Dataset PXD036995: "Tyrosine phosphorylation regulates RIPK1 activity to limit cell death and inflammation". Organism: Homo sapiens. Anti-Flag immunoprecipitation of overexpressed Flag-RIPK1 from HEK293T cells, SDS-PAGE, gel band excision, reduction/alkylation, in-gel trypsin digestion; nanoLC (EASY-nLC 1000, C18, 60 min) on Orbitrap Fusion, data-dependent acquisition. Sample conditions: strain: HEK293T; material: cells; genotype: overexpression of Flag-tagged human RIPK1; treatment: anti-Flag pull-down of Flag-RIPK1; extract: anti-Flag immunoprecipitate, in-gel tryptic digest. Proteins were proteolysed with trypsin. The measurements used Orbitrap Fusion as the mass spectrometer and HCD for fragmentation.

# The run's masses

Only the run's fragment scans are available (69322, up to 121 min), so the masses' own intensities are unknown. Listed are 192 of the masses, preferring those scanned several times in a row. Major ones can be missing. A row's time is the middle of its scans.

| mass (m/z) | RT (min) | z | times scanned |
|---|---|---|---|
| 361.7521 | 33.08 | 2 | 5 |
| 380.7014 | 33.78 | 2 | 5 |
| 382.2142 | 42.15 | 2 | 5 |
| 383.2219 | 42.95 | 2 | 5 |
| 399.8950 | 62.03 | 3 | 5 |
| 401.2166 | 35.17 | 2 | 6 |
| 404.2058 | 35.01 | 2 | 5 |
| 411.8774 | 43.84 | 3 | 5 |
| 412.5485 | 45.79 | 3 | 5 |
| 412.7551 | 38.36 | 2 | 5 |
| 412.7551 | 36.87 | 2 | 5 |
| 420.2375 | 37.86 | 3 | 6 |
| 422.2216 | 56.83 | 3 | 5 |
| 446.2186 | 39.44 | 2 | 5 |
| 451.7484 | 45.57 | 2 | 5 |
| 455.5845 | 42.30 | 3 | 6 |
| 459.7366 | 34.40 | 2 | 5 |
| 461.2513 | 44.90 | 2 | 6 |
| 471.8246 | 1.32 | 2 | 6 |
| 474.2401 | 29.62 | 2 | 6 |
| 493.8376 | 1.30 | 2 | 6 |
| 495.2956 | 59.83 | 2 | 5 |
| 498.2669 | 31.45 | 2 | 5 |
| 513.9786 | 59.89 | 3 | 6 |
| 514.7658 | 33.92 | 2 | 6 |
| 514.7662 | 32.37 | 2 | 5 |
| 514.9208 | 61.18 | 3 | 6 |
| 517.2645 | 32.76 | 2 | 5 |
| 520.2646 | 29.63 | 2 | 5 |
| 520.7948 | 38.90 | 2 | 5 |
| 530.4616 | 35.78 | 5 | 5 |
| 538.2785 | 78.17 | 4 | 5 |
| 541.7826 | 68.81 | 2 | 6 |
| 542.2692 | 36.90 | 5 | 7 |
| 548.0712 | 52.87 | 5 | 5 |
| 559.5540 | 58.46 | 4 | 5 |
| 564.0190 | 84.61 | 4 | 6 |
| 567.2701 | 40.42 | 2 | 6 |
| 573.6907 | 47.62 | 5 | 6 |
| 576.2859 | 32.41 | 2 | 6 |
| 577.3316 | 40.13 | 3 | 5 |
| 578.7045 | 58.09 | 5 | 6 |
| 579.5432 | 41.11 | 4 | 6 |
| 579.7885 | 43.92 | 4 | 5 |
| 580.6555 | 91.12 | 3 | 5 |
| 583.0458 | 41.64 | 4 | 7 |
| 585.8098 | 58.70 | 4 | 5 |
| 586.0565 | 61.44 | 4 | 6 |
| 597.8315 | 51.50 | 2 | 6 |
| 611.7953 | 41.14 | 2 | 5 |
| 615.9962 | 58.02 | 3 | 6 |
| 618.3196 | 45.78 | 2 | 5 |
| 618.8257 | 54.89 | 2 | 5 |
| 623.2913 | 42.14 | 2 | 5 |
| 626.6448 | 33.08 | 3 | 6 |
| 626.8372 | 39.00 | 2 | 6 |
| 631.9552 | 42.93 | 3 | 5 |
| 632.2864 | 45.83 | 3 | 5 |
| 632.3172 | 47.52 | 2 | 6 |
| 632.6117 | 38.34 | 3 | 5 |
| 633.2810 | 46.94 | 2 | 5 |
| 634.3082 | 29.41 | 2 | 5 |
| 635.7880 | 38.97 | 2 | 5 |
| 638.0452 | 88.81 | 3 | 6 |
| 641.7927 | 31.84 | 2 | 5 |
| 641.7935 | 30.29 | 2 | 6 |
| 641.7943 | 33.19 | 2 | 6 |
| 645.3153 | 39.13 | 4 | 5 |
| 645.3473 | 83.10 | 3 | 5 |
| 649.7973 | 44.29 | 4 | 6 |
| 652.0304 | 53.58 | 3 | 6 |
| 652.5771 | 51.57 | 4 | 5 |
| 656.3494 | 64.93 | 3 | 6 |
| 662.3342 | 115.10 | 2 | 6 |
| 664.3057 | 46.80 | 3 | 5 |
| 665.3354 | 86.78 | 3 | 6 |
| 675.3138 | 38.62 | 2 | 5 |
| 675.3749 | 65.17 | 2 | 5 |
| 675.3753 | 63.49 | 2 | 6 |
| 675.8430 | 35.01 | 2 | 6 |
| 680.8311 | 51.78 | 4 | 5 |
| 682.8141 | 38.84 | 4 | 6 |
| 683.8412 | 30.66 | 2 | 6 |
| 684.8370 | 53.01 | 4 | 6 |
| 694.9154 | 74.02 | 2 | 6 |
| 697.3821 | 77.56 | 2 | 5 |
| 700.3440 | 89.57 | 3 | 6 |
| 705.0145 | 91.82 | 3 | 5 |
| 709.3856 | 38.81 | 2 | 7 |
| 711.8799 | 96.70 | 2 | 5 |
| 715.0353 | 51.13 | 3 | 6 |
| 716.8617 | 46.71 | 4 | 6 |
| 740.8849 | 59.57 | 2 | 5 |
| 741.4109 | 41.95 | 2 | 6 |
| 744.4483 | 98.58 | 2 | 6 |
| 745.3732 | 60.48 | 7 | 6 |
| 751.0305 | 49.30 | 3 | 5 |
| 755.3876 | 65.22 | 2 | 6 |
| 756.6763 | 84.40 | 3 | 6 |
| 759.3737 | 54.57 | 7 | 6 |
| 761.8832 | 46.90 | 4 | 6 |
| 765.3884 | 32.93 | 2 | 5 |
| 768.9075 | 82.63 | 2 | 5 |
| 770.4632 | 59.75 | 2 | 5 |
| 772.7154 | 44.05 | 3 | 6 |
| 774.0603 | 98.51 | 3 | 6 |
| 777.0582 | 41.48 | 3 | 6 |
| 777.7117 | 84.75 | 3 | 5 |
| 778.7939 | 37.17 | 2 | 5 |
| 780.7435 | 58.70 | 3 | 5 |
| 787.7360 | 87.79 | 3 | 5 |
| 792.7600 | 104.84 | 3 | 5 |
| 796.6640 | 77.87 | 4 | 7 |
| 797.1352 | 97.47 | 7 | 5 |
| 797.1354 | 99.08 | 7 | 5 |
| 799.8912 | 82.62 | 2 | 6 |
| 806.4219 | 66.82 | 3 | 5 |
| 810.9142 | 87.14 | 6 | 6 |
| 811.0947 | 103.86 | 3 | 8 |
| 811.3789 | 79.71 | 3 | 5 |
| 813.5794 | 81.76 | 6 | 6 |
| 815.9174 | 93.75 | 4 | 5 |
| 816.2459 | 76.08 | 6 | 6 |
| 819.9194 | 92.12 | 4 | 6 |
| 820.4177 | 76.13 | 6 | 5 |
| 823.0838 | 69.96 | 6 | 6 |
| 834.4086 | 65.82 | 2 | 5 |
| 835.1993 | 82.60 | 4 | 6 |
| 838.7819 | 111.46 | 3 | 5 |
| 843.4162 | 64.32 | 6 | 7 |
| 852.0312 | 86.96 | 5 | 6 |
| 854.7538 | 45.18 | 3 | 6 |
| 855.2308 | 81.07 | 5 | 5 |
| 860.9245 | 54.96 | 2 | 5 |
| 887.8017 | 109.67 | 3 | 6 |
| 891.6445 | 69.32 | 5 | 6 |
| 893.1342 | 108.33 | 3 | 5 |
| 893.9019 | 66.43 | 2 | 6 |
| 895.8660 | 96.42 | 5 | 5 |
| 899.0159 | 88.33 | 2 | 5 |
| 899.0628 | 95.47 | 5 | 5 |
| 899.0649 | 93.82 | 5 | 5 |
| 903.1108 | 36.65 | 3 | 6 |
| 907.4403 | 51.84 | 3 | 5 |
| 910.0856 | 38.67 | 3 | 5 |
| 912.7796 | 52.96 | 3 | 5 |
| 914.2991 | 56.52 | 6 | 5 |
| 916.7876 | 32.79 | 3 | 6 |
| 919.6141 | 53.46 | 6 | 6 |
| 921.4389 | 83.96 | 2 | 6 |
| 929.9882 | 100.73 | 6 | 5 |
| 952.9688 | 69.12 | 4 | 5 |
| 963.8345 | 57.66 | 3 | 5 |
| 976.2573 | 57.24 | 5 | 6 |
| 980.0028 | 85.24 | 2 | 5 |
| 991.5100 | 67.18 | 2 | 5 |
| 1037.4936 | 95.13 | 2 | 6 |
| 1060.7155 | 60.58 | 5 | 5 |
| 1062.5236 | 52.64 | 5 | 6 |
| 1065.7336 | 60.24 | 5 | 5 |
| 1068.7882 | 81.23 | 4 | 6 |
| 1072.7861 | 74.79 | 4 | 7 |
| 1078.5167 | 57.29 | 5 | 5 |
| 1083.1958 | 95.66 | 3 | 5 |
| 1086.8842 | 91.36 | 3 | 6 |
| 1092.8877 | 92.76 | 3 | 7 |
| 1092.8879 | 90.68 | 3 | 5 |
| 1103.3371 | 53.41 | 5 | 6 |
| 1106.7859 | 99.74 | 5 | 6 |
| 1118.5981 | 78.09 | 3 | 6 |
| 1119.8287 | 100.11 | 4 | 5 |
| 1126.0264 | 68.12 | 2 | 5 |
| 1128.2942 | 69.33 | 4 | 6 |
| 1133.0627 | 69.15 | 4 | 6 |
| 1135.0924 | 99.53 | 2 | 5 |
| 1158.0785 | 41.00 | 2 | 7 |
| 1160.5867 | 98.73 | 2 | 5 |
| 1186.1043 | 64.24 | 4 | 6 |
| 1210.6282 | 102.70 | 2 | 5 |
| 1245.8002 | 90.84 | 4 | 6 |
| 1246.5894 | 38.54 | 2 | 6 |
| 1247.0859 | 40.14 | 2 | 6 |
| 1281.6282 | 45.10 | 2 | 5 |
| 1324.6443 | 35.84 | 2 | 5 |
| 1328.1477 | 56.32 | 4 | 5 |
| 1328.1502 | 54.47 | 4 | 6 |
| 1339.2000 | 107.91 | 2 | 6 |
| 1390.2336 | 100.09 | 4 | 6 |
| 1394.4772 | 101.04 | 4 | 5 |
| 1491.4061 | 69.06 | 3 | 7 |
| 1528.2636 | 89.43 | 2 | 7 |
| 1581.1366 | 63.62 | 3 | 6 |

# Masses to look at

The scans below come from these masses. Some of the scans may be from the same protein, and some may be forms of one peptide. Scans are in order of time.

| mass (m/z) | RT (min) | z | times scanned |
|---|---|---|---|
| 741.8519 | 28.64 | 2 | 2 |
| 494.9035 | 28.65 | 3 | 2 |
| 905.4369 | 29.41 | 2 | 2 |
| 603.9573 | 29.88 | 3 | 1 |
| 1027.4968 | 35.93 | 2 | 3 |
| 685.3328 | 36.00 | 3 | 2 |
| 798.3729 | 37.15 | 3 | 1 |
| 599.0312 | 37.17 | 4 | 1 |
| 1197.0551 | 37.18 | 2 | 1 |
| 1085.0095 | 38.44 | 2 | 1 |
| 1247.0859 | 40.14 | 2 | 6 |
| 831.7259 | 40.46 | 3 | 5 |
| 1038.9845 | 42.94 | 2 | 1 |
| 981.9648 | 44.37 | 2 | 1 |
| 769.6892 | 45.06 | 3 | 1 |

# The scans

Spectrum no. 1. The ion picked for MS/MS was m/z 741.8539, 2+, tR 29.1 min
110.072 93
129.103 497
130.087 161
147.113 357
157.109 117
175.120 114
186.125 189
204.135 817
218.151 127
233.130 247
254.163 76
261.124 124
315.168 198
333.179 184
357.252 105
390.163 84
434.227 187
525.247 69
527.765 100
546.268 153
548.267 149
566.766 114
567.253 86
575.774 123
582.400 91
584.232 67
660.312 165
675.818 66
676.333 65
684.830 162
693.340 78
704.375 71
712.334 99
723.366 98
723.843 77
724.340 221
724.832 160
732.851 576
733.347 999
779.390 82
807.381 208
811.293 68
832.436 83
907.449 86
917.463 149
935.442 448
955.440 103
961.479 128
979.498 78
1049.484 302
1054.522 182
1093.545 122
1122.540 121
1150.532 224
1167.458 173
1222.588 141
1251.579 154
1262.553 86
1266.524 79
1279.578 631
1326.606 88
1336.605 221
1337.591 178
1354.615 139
Peak identities: y1 = 147.113, y2 = 204.135, y3 = 333.179, y4 = 434.227, y5 = 548.267, y6 = 676.333, y11 = 1326.606, b2 = 254.163, b4 = 546.268, b5 = 660.312, b6 = 807.381, b7 = 935.442, b8 = 1049.484, b8++ = 525.247, b9 = 1150.532, b9++ = 575.774, b10 = 1279.578, b11 = 1336.605, y1-H2O = 129.103, y1-NH3 = 130.087, y2-H2O = 186.125, y3-H2O = 315.168, b9-H2O++ = 566.766, b9-NH3++ = 567.253, b10-NH3 = 1262.553, a6 = 779.390, a7 = 907.449, a9 = 1122.540, a10 = 1251.579, precursor-H2O++ = 732.851, precursor-NH3++ = 733.347, int PY-CO = 233.130, int PY = 261.124
Sequence: RPYENFQNTEGK 99%

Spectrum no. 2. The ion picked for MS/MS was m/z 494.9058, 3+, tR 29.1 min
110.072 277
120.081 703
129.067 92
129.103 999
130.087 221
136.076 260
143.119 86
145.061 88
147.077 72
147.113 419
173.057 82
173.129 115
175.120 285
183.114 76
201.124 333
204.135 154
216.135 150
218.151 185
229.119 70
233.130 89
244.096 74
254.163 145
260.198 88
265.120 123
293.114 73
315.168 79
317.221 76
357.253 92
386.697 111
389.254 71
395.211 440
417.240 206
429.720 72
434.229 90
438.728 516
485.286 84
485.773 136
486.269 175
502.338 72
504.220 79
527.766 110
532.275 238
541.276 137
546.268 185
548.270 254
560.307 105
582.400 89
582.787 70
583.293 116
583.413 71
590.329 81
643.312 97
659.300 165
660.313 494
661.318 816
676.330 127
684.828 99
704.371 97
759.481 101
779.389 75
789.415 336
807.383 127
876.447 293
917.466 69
The same neutral mass as scan 1, at another charge and at about the same time. Shared peaks include that scan's b4, b5, b6, y1, y2, y4, y5 and y6.
Peak identities: y1 = 147.113, y2 = 204.135, y4 = 434.229, y5 = 548.270, y6 = 676.330, b2 = 254.163, b4 = 546.268, b5 = 660.313, b6 = 807.383, y1-H2O = 129.103, y1-NH3 = 130.087, y3-H2O = 315.168, y6-NH3 = 659.300, a6 = 779.389, int NFQN = 504.220, F immonium = 120.081, Y immonium = 136.076
Sequence: RPYENFQNTEGK 99%

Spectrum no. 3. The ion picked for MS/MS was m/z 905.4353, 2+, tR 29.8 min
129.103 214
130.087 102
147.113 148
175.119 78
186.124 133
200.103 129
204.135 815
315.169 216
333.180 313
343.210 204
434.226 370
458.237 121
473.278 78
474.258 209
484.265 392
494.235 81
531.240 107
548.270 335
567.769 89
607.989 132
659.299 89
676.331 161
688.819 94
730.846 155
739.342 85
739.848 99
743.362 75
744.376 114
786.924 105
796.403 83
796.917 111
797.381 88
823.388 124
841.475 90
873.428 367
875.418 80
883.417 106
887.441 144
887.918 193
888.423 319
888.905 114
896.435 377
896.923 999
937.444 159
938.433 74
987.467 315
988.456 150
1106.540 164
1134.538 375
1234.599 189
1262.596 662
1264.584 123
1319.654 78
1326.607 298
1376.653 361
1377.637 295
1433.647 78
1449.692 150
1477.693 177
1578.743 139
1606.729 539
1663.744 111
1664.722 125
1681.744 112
Against scan 2, this peptide measures about 327.16 Da heavier. The peaks in common include that scan's y1, y2, y4, y5 and y6. Moved by the same mass: scan 2's b4 to 873.428 (b7 here), b5 to 987.467 (b8 here), b6 to 1134.538 (b9 here).
Peak identities: y1 = 147.113, y2 = 204.135, y3 = 333.180, y4 = 434.226, y5 = 548.270, y6 = 676.331, y7 = 823.388, y8 = 937.444, y11 = 1326.607, b2 = 200.103, b4 = 484.265, b6 = 744.376, b7 = 873.428, b8 = 987.467, b8++ = 494.235, b9 = 1134.538, b9++ = 567.769, b10 = 1262.596, b11 = 1376.653, b11++ = 688.819, b12 = 1477.693, b12++ = 739.342, b13 = 1606.729, b14 = 1663.744, y1-H2O = 129.103, y1-NH3 = 130.087, y2-H2O = 186.124, y3-H2O = 315.169, y5-NH3 = 531.240, y6-NH3 = 659.299, y13-NH3++ = 797.381, a9 = 1106.540, a10 = 1234.599, a12 = 1449.692, a13 = 1578.743, precursor-H2O++ = 896.435, precursor-NH3++ = 896.923, b12++ 13C = 739.848
Sequence: AQQRPYENFQNTEGK 99%

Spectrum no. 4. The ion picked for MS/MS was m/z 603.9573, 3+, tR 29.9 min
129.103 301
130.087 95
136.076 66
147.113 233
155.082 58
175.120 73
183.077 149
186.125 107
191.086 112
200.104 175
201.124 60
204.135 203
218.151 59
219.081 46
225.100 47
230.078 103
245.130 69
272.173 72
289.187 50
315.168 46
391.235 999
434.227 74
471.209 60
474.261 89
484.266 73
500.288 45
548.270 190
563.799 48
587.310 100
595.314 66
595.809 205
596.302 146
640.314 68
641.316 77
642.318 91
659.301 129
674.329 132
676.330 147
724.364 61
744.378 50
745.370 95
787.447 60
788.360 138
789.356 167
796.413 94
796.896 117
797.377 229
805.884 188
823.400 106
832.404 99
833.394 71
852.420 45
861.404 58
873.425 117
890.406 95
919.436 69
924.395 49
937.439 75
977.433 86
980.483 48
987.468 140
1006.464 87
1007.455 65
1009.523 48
The same neutral mass as scan 3, in a different charge state and at about the same time. Shared peaks include scan 3's b8, y1, y2, y4, y5, y6, y7 and y8.
Peak identities: y1 = 147.113, y2 = 204.135, y4 = 434.227, y5 = 548.270, y6 = 676.330, y7 = 823.400, y8 = 937.439, y13++ = 805.884, b2 = 200.104, b4 = 484.266, b6 = 744.378, b7 = 873.425, b8 = 987.468, y1-H2O = 129.103, y1-NH3 = 130.087, y2-H2O = 186.125, y3-H2O = 315.168, y6-NH3 = 659.301, y8-H2O = 919.436, y13-NH3++ = 797.377, y14-NH3++ = 861.404, b2-NH3 = 183.077, Y immonium = 136.076
Sequence: AQQRPYENFQNTEGK 99%

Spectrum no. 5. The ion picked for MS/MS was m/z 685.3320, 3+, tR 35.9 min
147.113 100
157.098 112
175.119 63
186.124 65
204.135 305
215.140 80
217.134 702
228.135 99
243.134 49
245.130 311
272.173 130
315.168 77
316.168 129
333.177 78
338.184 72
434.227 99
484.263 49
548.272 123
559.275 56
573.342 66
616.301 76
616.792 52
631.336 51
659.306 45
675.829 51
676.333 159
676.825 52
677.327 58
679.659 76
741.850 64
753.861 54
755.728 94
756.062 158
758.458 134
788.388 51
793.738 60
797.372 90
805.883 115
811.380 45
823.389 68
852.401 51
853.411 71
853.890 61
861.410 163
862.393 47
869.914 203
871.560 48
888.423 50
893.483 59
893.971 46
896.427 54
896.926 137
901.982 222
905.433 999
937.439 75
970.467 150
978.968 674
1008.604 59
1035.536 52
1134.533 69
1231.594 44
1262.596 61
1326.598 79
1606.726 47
Against scan 3, this peptide measures about 244.12 Da heavier. Recurring here: scan 3's y2, y3, y4, y5, y6, y7, y8 and y11. Moved by the same mass, divided by the ion's charge: scan 3's b8 to 1231.594 (b10 here), b8++ to 616.301 (b10++ here), b12++ to 861.410 (b14++ here).
Peak identities: y1 = 147.113, y2 = 204.135, y3 = 333.177, y4 = 434.227, y5 = 548.272, y6 = 676.333, y7 = 823.389, y8 = 937.439, y11 = 1326.598, y12++ = 741.850, y13++ = 805.883, y14++ = 869.914, y15++ = 905.433, y16++ = 978.968, b2 = 245.130, b3 = 316.168, b9++ = 559.275, b10 = 1231.594, b10++ = 616.301, b12++ = 753.861, b14++ = 861.410, y2-H2O = 186.124, y3-H2O = 315.168, y6-NH3 = 659.306, y13-NH3++ = 797.372, y15-H2O++ = 896.427, y15-NH3++ = 896.926, y16-NH3++ = 970.467, b14-H2O++ = 852.401, a2 = 217.134, precursor-NH3+++ = 679.659, int AQQR = 484.263
Sequence: PFAQQRPYENFQNTEGK 99%

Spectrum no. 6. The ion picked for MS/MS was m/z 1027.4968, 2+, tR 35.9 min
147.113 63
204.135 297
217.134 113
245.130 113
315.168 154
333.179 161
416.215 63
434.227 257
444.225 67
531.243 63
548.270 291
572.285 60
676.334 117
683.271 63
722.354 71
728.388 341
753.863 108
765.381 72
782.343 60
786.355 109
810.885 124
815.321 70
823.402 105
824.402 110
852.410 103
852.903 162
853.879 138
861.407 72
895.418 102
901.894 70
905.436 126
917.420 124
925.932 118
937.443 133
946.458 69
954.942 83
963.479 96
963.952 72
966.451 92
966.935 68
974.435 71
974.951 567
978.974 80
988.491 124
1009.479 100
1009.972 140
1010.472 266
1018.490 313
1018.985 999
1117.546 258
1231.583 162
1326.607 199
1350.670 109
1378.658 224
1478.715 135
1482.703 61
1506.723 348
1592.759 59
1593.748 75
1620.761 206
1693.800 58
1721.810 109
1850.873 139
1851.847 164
The same neutral mass as scan 5, at another charge and at about the same time. The peaks in common include scan 5's y4, y5, y6, y7, y8, y11, y15++ and y16++.
Peak identities: y1 = 147.113, y2 = 204.135, y3 = 333.179, y4 = 434.227, y5 = 548.270, y6 = 676.334, y7 = 823.402, y8 = 937.443, y11 = 1326.607, y12 = 1482.703, y15++ = 905.436, y16++ = 978.974, b2 = 245.130, b4 = 444.225, b5 = 572.285, b6 = 728.388, b9 = 1117.546, b10 = 1231.583, b11 = 1378.658, b12 = 1506.723, b12++ = 753.863, b13 = 1620.761, b13++ = 810.885, b14 = 1721.810, b14++ = 861.407, b15++ = 925.932, y3-H2O = 315.168, y4-H2O = 416.215, y5-NH3 = 531.243, y13-H2O = 1592.759, y13-NH3 = 1593.748, b14-H2O++ = 852.410, b14-NH3++ = 852.903, b15-NH3++ = 917.420, a2 = 217.134, a11 = 1350.670, a12 = 1478.715, precursor-H2O++ = 1018.490, precursor-NH3++ = 1018.985, y7 13C = 824.402
Sequence: PFAQQRPYENFQNTEGK 99%

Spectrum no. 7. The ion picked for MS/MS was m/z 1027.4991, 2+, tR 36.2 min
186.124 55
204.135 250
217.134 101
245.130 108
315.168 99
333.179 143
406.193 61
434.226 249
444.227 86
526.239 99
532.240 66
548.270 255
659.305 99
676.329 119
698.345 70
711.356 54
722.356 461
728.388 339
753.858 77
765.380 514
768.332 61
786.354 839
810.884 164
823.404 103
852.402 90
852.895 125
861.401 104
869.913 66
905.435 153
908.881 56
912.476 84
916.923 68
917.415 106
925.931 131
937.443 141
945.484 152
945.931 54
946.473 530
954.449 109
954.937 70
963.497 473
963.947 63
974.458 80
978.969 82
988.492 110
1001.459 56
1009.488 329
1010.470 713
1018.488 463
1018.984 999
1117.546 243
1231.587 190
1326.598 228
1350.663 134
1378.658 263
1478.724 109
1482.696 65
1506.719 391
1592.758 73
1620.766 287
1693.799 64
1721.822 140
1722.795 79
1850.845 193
Same precursor as scan 6 and at about the same time. The peaks in common include that scan's y5, y6, y7, y8, y11, y12, y15++ and y16++.
Peak identities: y2 = 204.135, y3 = 333.179, y4 = 434.226, y5 = 548.270, y6 = 676.329, y7 = 823.404, y8 = 937.443, y11 = 1326.598, y12 = 1482.696, y14++ = 869.913, y15++ = 905.435, y16++ = 978.969, b2 = 245.130, b4 = 444.227, b6 = 728.388, b9 = 1117.546, b10 = 1231.587, b11 = 1378.658, b12 = 1506.719, b12++ = 753.858, b13 = 1620.766, b13++ = 810.884, b14 = 1721.822, b14++ = 861.401, b15 = 1850.845, b15++ = 925.931, b16++ = 954.449, y2-H2O = 186.124, y3-H2O = 315.168, y6-NH3 = 659.305, y13-H2O = 1592.758, b6-NH3 = 711.356, b14-H2O++ = 852.402, b14-NH3++ = 852.895, b15-H2O++ = 916.923, b15-NH3++ = 917.415, b16-NH3++ = 945.931, a2 = 217.134, a11 = 1350.663, a12 = 1478.724, precursor-H2O++ = 1018.488, precursor-NH3++ = 1018.984
Sequence: PFAQQRPYENFQNTEGK 99%

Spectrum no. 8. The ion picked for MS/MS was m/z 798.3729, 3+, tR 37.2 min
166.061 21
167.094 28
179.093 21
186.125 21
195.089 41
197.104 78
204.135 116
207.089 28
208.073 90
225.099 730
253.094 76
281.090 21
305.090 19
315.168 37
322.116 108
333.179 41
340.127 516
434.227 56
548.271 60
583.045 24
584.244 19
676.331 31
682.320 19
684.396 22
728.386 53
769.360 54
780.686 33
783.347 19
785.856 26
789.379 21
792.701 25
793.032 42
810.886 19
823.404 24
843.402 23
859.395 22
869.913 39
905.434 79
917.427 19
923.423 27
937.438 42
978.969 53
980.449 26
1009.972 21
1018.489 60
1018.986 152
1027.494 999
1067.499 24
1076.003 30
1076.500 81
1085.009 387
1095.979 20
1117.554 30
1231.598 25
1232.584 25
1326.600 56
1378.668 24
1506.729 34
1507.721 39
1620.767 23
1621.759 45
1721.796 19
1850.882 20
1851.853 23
Against scan 7, this peptide measures about 339.11 Da heavier. The peaks in common include scan 7's y5, y6, y7, y8, y11, y14++, y15++ and y16++. Moved by the same mass, divided by the ion's charge: scan 7's b2 to 584.244 (b5 here), b4 to 783.347 (b7 here), b6 to 1067.499 (b9 here), b12++ to 923.423 (b15++ here), b13++ to 980.449 (b16++ here).
Peak identities: y2 = 204.135, y3 = 333.179, y3++ = 167.094, y4 = 434.227, y5 = 548.271, y6 = 676.331, y7 = 823.404, y8 = 937.438, y11 = 1326.600, y14++ = 869.913, y15++ = 905.434, y16++ = 978.969, y17++ = 1027.494, y18++ = 1085.009, y19+++ = 769.360, b2 = 225.099, b3 = 340.127, b5 = 584.244, b7 = 783.347, b9 = 1067.499, b13++ = 785.856, b14++ = 859.395, b15++ = 923.423, b16++ = 980.449, y2-H2O = 186.125, y3-H2O = 315.168, y14-NH3 = 1721.796, y17-H2O++ = 1018.489, y17-NH3++ = 1018.986, y18-H2O++ = 1076.003, y18-NH3++ = 1076.500, b2-H2O = 207.089, b3-H2O = 322.116, a2 = 197.104, precursor-NH3+++ = 792.701, int HD = 253.094, int PFAQQR = 728.386, precursor-NH3+++ 13C = 793.032
Sequence: SHDPFAQQRPYENFQNTEGK 99%

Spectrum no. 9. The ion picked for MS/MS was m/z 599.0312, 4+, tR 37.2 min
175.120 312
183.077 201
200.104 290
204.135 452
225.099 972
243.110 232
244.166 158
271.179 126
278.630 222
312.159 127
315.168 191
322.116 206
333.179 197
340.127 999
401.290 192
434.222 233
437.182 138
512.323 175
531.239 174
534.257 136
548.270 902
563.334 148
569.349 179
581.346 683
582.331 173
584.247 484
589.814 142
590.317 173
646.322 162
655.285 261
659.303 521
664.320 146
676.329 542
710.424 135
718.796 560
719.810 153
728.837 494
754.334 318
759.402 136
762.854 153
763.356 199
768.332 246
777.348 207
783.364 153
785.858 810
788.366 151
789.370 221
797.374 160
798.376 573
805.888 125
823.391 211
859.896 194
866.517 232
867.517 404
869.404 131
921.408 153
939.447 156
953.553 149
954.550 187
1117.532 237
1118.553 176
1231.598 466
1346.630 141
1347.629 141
The same neutral mass as scan 8, in a different charge state and at about the same time. Shared peaks include scan 8's b5, b13++, y2, y3, y4, y5, y6 and y7.
Peak identities: y2 = 204.135, y3 = 333.179, y4 = 434.222, y5 = 548.270, y6 = 676.329, y7 = 823.391, y13++ = 805.888, b2 = 225.099, b3 = 340.127, b4 = 437.182, b5 = 584.247, b6 = 655.285, b9++ = 534.257, b11++ = 664.320, b12++ = 728.837, b13++ = 785.858, y3-H2O = 315.168, y5-NH3 = 531.239, y6-NH3 = 659.303, y13-NH3++ = 797.374, b3-H2O = 322.116, b13-NH3++ = 777.348, precursor+++ = 798.376, int AQ = 200.104, int QN = 243.110
Sequence: SHDPFAQQRPYENFQNTEGK 99%

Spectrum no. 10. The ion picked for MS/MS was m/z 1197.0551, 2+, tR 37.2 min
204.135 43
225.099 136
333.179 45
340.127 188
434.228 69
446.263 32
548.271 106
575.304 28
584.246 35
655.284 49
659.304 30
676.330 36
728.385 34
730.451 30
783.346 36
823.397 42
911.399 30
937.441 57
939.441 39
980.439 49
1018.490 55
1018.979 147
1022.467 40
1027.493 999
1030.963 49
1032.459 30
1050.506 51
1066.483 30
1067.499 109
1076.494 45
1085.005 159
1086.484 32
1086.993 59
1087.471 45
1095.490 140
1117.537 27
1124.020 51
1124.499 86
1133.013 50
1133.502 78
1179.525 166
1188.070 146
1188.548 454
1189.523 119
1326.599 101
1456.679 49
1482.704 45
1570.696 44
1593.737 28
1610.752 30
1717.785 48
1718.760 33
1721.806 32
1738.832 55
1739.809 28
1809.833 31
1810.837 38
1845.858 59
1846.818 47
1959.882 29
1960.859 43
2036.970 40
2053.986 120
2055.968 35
Same neutral mass as scan 9, in a different charge state and at about the same time. The peaks in common include scan 9's b5, b6, y2, y3, y4, y5, y6 and y7.
Peak identities: y2 = 204.135, y3 = 333.179, y4 = 434.228, y5 = 548.271, y6 = 676.330, y7 = 823.397, y8 = 937.441, y9 = 1066.483, y11 = 1326.599, y12 = 1482.704, y13 = 1610.752, y14 = 1738.832, y15 = 1809.833, y17 = 2053.986, y17++ = 1027.493, y18++ = 1085.005, b2 = 225.099, b3 = 340.127, b5 = 584.246, b6 = 655.284, b7 = 783.346, b8 = 911.399, b9 = 1067.499, b12 = 1456.679, b13 = 1570.696, b14 = 1717.785, b15 = 1845.858, b16 = 1959.882, b16++ = 980.439, b17++ = 1030.963, b18++ = 1095.490, y6-NH3 = 659.304, y13-NH3 = 1593.737, y14-NH3 = 1721.806, y17-NH3 = 2036.970, y17-H2O++ = 1018.490, y17-NH3++ = 1018.979, y18-NH3++ = 1076.494, b17-NH3++ = 1022.467, b18-H2O++ = 1086.484, b18-NH3++ = 1086.993, precursor-NH3++ = 1188.548, int PFAQQR = 728.385, y15 13C = 1810.837
Sequence: SHDPFAQQRPYENFQNTEGK 99%

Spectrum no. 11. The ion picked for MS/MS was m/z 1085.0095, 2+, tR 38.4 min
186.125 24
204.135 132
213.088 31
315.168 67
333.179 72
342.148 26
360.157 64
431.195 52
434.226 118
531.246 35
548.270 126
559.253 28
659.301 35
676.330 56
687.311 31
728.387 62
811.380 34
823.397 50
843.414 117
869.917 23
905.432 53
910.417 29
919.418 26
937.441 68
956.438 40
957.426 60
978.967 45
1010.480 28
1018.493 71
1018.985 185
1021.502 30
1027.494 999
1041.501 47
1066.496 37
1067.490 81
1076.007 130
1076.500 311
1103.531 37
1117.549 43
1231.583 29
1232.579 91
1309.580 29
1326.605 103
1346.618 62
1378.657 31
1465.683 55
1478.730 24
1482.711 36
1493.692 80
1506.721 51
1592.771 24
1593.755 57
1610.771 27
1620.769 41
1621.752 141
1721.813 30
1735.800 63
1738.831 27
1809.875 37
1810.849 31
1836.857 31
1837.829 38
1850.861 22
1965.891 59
Compared with scan 7, the neutral mass is about 115.02 Da heavier. Shared peaks include that scan's y6, y7, y8, y11, y12, y14++, y15++ and y16++. Moved by the same mass: scan 7's b2 to 360.157 (b3 here), b4 to 559.253 (b5 here), b6 to 843.414 (b7 here), b9 to 1232.579 (b10 here), b10 to 1346.618 (b11 here).
Peak identities: y2 = 204.135, y3 = 333.179, y4 = 434.226, y5 = 548.270, y6 = 676.330, y7 = 823.397, y8 = 937.441, y9 = 1066.496, y11 = 1326.605, y12 = 1482.711, y13 = 1610.771, y14 = 1738.831, y14++ = 869.917, y15 = 1809.875, y15++ = 905.432, y16++ = 978.967, y17++ = 1027.494, b2 = 213.088, b3 = 360.157, b4 = 431.195, b5 = 559.253, b6 = 687.311, b7 = 843.414, b9 = 1103.531, b10 = 1232.579, b11 = 1346.618, b12 = 1493.692, b13 = 1621.752, b13++ = 811.380, b14 = 1735.800, b15 = 1836.857, b16 = 1965.891, y2-H2O = 186.125, y3-H2O = 315.168, y5-NH3 = 531.246, y6-NH3 = 659.301, y11-NH3 = 1309.580, y12-NH3 = 1465.683, y13-H2O = 1592.771, y13-NH3 = 1593.755, y14-NH3 = 1721.813, y17-H2O++ = 1018.493, y17-NH3++ = 1018.985, b3-H2O = 342.148, b15-NH3++ = 910.417, precursor-H2O++ = 1076.007, precursor-NH3++ = 1076.500, int PFAQQR = 728.387
Sequence: DPFAQQRPYENFQNTEGK 99%

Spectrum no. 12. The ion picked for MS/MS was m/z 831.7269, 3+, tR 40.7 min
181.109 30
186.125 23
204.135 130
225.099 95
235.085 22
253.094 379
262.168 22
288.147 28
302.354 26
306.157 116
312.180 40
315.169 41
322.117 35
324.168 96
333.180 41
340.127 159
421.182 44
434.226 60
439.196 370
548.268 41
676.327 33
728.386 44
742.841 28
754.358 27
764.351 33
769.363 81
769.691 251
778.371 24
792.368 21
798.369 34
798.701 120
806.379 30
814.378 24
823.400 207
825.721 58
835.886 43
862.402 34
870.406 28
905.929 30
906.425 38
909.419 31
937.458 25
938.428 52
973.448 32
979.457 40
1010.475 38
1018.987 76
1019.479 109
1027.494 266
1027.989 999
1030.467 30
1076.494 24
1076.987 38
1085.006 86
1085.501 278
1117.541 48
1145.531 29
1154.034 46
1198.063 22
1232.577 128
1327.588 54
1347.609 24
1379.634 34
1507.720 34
Against scan 8, this peptide measures about 100.06 Da heavier. Recurring here: scan 8's y2, y3, y4, y5, y6 and y7. Shifted by that mass, divided by the ion's charge: scan 8's b13++ to 835.886 (b14++ here), b14++ to 909.419 (b15++ here), b15++ to 973.448 (b16++ here), b16++ to 1030.467 (b17++ here).
Peak identities: y2 = 204.135, y3 = 333.180, y4 = 434.226, y5 = 548.268, y6 = 676.327, y7 = 823.400, y8 = 938.428, y11 = 1327.588, y13++ = 806.379, y14++ = 870.406, y15++ = 905.929, y16++ = 979.457, y17++ = 1027.989, y18++ = 1085.501, y19++ = 1154.034, y19+++ = 769.691, y20+++ = 798.701, b3 = 324.168, b4 = 439.196, b7 = 754.358, b9 = 1010.475, b13++ = 778.371, b14++ = 835.886, b15++ = 909.419, b16++ = 973.448, b17++ = 1030.467, b19++ = 1145.531, y2-H2O = 186.125, y3-H2O = 315.169, y17-H2O++ = 1018.987, y17-NH3++ = 1019.479, y18-H2O++ = 1076.494, y18-NH3++ = 1076.987, b3-H2O = 306.157, b4-H2O = 421.182, b13-H2O++ = 769.363, precursor-H2O+++ = 825.721, int SH = 225.099, int HD = 253.094, int SHD-H2O = 322.117, int SHD = 340.127, int PFAQQR = 728.386, y15++ 13C = 906.425
Sequence: VSHDPFAQQRPYEN[+0.9840]FQNTEGK 99%

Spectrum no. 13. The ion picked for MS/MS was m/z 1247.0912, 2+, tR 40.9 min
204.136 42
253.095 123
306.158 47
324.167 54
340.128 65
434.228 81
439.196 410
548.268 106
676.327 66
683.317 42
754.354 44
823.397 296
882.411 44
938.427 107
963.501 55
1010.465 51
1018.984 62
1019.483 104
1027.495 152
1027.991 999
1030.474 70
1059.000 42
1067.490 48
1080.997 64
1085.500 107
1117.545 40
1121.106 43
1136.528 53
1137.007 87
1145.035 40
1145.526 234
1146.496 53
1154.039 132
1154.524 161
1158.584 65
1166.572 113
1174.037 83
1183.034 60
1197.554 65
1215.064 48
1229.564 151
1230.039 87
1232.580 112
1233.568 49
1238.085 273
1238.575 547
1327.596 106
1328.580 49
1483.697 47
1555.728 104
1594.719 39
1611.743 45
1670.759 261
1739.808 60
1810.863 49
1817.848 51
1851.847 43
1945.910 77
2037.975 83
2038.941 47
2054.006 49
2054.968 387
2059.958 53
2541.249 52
The same neutral mass as scan 12, at another charge and at about the same time. The peaks in common include that scan's y5, y6, y7, y8, y11, y17++, y18++ and y19++.
Peak identities: y2 = 204.136, y4 = 434.228, y5 = 548.268, y6 = 676.327, y7 = 823.397, y8 = 938.427, y9 = 1067.490, y11 = 1327.596, y12 = 1483.697, y13 = 1611.743, y14 = 1739.808, y15 = 1810.863, y17 = 2054.968, y17++ = 1027.991, y18++ = 1085.500, y19++ = 1154.039, y20++ = 1197.554, b3 = 324.167, b4 = 439.196, b6 = 683.317, b7 = 754.354, b8 = 882.411, b9 = 1010.465, b10 = 1166.572, b13 = 1555.728, b14 = 1670.759, b15 = 1817.848, b16 = 1945.910, b17 = 2059.958, b17++ = 1030.474, b18++ = 1080.997, b19++ = 1145.526, b20++ = 1174.037, y13-NH3 = 1594.719, y17-NH3 = 2037.975, y17-H2O++ = 1018.984, y17-NH3++ = 1019.483, y19-H2O++ = 1145.035, b3-H2O = 306.158, b19-H2O++ = 1136.528, b19-NH3++ = 1137.007, precursor-H2O++ = 1238.085, precursor-NH3++ = 1238.575, int HD = 253.095, int SHD = 340.128
Sequence: VSHDPFAQQRPYEN[+0.9840]FQNTEGK 99%

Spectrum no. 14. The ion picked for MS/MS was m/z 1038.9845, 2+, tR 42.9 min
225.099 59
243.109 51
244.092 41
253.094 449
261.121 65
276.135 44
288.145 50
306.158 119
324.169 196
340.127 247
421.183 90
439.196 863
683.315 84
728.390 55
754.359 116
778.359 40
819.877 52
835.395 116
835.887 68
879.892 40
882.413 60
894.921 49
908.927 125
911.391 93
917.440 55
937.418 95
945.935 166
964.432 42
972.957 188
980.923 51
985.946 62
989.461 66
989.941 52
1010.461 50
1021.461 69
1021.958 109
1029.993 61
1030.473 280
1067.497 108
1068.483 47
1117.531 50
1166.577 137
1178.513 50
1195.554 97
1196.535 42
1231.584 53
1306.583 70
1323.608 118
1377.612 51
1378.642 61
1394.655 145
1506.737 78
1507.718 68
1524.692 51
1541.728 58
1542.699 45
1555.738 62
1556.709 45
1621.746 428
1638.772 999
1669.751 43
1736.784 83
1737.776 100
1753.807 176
Compared with scan 12, the neutral mass is about 416.20 Da lighter. The peaks in common include that scan's b3, b4, b7, b9 and b13++. Shifted by that mass, divided by the ion's charge: that scan's y11 to 911.391 (y7 here), y17++ to 819.877 (y13++ here), y19++ to 945.935 (y15++ here).
Peak identities: y2 = 261.121, y7 = 911.391, y8 = 1067.497, y9 = 1195.554, y10 = 1323.608, y11 = 1394.655, y12 = 1541.728, y13 = 1638.772, y13++ = 819.877, y14 = 1753.807, y15++ = 945.935, y16++ = 989.461, b3 = 324.169, b4 = 439.196, b6 = 683.315, b7 = 754.359, b8 = 882.413, b9 = 1010.461, b10 = 1166.577, b13 = 1555.738, b13++ = 778.359, b14 = 1669.751, b14++ = 835.395, b15++ = 908.927, b16++ = 972.957, y2-H2O = 243.109, y2-NH3 = 244.092, y9-NH3 = 1178.513, y10-NH3 = 1306.583, y11-NH3 = 1377.612, y12-NH3 = 1524.692, y13-NH3 = 1621.746, y14-NH3 = 1736.784, y15-NH3++ = 937.418, y16-NH3++ = 980.923, b3-H2O = 306.158, b4-H2O = 421.183, b16-NH3++ = 964.432, precursor-H2O++ = 1029.993, precursor-NH3++ = 1030.473, int SH = 225.099, int HD = 253.094, int FQ = 276.135, int SHD = 340.127, int PFAQQR = 728.390, y14-NH3 13C = 1737.776
Sequence: VSHDPFAQQRPYENFQN 99%

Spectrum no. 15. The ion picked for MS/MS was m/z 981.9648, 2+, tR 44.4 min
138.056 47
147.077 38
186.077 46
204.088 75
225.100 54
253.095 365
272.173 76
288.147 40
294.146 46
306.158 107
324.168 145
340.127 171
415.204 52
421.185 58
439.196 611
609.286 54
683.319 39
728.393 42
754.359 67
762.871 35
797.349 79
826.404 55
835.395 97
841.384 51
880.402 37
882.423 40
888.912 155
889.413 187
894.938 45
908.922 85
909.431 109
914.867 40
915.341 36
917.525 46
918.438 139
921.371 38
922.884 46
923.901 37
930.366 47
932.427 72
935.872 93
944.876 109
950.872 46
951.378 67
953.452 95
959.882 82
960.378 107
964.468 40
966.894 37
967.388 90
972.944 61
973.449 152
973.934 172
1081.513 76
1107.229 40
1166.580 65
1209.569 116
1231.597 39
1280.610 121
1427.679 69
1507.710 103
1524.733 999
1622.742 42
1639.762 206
Compared with scan 14, this peptide measures about 114.04 Da lighter. The peaks in common include that scan's b3, b4, b6, b7, b8, b10, b14++ and b15++. Shifted by that mass: scan 14's y2 to 147.077 (y1 here), y7 to 797.349 (y6 here), y8 to 953.452 (y7 here), y9 to 1081.513 (y8 here), y10 to 1209.569 (y9 here).
Peak identities: y1 = 147.077, y2 = 294.146, y6 = 797.349, y7 = 953.452, y8 = 1081.513, y9 = 1209.569, y10 = 1280.610, y11 = 1427.679, y12 = 1524.733, y12++ = 762.871, y13 = 1639.762, y14++ = 888.912, y15++ = 932.427, b3 = 324.168, b4 = 439.196, b6 = 683.319, b7 = 754.359, b8 = 882.423, b10 = 1166.580, b14++ = 835.395, b15++ = 908.922, y12-NH3 = 1507.710, y13-NH3 = 1622.742, y14-NH3++ = 880.402, b3-H2O = 306.158, b4-H2O = 421.185, precursor-NH3++ = 973.449, int SH = 225.100, int HD = 253.095, int SHD = 340.127, y14++ 13C = 889.413, b15++ 13C = 909.431
Sequence: VSHDPFAQQRPYENFQ 99%

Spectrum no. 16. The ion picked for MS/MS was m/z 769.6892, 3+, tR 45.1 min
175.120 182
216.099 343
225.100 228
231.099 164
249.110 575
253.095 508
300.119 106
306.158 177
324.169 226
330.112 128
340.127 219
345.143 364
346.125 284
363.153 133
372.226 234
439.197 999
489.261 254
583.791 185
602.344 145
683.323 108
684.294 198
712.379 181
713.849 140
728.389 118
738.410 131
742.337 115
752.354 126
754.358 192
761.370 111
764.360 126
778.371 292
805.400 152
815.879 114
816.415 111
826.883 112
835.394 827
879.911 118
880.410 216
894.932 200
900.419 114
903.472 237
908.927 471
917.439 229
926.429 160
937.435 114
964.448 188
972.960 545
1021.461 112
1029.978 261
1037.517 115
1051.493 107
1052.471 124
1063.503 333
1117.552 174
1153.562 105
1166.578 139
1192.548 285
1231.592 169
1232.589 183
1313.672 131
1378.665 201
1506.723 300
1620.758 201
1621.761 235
Compared with scan 14, this peptide measures about 230.09 Da heavier. Recurring here: that scan's b4, b6, b7, b10, b13++, b14++, b15++ and b16++.
Peak identities: y2 = 249.110, y3 = 363.153, b3 = 324.169, b4 = 439.197, b6 = 683.323, b7 = 754.358, b10 = 1166.578, b10++ = 583.791, b12++ = 713.849, b13++ = 778.371, b14++ = 835.394, b15++ = 908.927, b16++ = 972.960, b17++ = 1029.978, y2-H2O = 231.099, y3-H2O = 345.143, y3-NH3 = 346.125, y15-NH3++ = 926.429, y17-NH3++ = 1052.471, b3-H2O = 306.158, b14-NH3++ = 826.883, b15-NH3++ = 900.419, b16-NH3++ = 964.448, b17-NH3++ = 1021.461, int NT = 216.099, int SH = 225.100, int HD = 253.095, int SHD = 340.127, int PFAQQR = 728.389
Sequence: VSHDPFAQQRPYENFQNTE 99%

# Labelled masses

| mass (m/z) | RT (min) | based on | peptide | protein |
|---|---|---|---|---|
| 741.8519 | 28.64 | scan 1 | RPYENFQNTEGK | RIPK1 |
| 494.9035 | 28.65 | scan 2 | RPYENFQNTEGK | RIPK1 |
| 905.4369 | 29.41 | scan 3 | AQQRPYENFQNTEGK | RIPK1 |
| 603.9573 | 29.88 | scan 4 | AQQRPYENFQNTEGK | RIPK1 |
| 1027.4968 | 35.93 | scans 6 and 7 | PFAQQRPYENFQNTEGK | RIPK1 |
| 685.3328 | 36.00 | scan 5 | PFAQQRPYENFQNTEGK | RIPK1 |
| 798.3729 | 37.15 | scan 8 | SHDPFAQQRPYENFQNTEGK | RIPK1 |
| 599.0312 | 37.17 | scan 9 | SHDPFAQQRPYENFQNTEGK | RIPK1 |
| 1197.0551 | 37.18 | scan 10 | SHDPFAQQRPYENFQNTEGK | RIPK1 |
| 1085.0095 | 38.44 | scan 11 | DPFAQQRPYENFQNTEGK | RIPK1 |
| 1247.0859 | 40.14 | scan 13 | VSHDPFAQQRPYEN[+0.9840]FQNTEGK | RIPK1 |
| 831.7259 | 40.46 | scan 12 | VSHDPFAQQRPYEN[+0.9840]FQNTEGK | RIPK1 |
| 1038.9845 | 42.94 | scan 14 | VSHDPFAQQRPYENFQN | RIPK1 |
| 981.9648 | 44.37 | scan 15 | VSHDPFAQQRPYENFQ | RIPK1 |
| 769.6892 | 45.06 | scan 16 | VSHDPFAQQRPYENFQNTE | RIPK1 |

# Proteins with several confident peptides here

- Scans 1, 2, 3, 4, 5, 6, 7, 8, 9, 10, 11, 12, 13, 14, 15 and 16: 9 peptides of Receptor-interacting serine/threonine-protein kinase 1 (RIPK1, Q13546). These scans cover residues 415-435 of its 671 residues.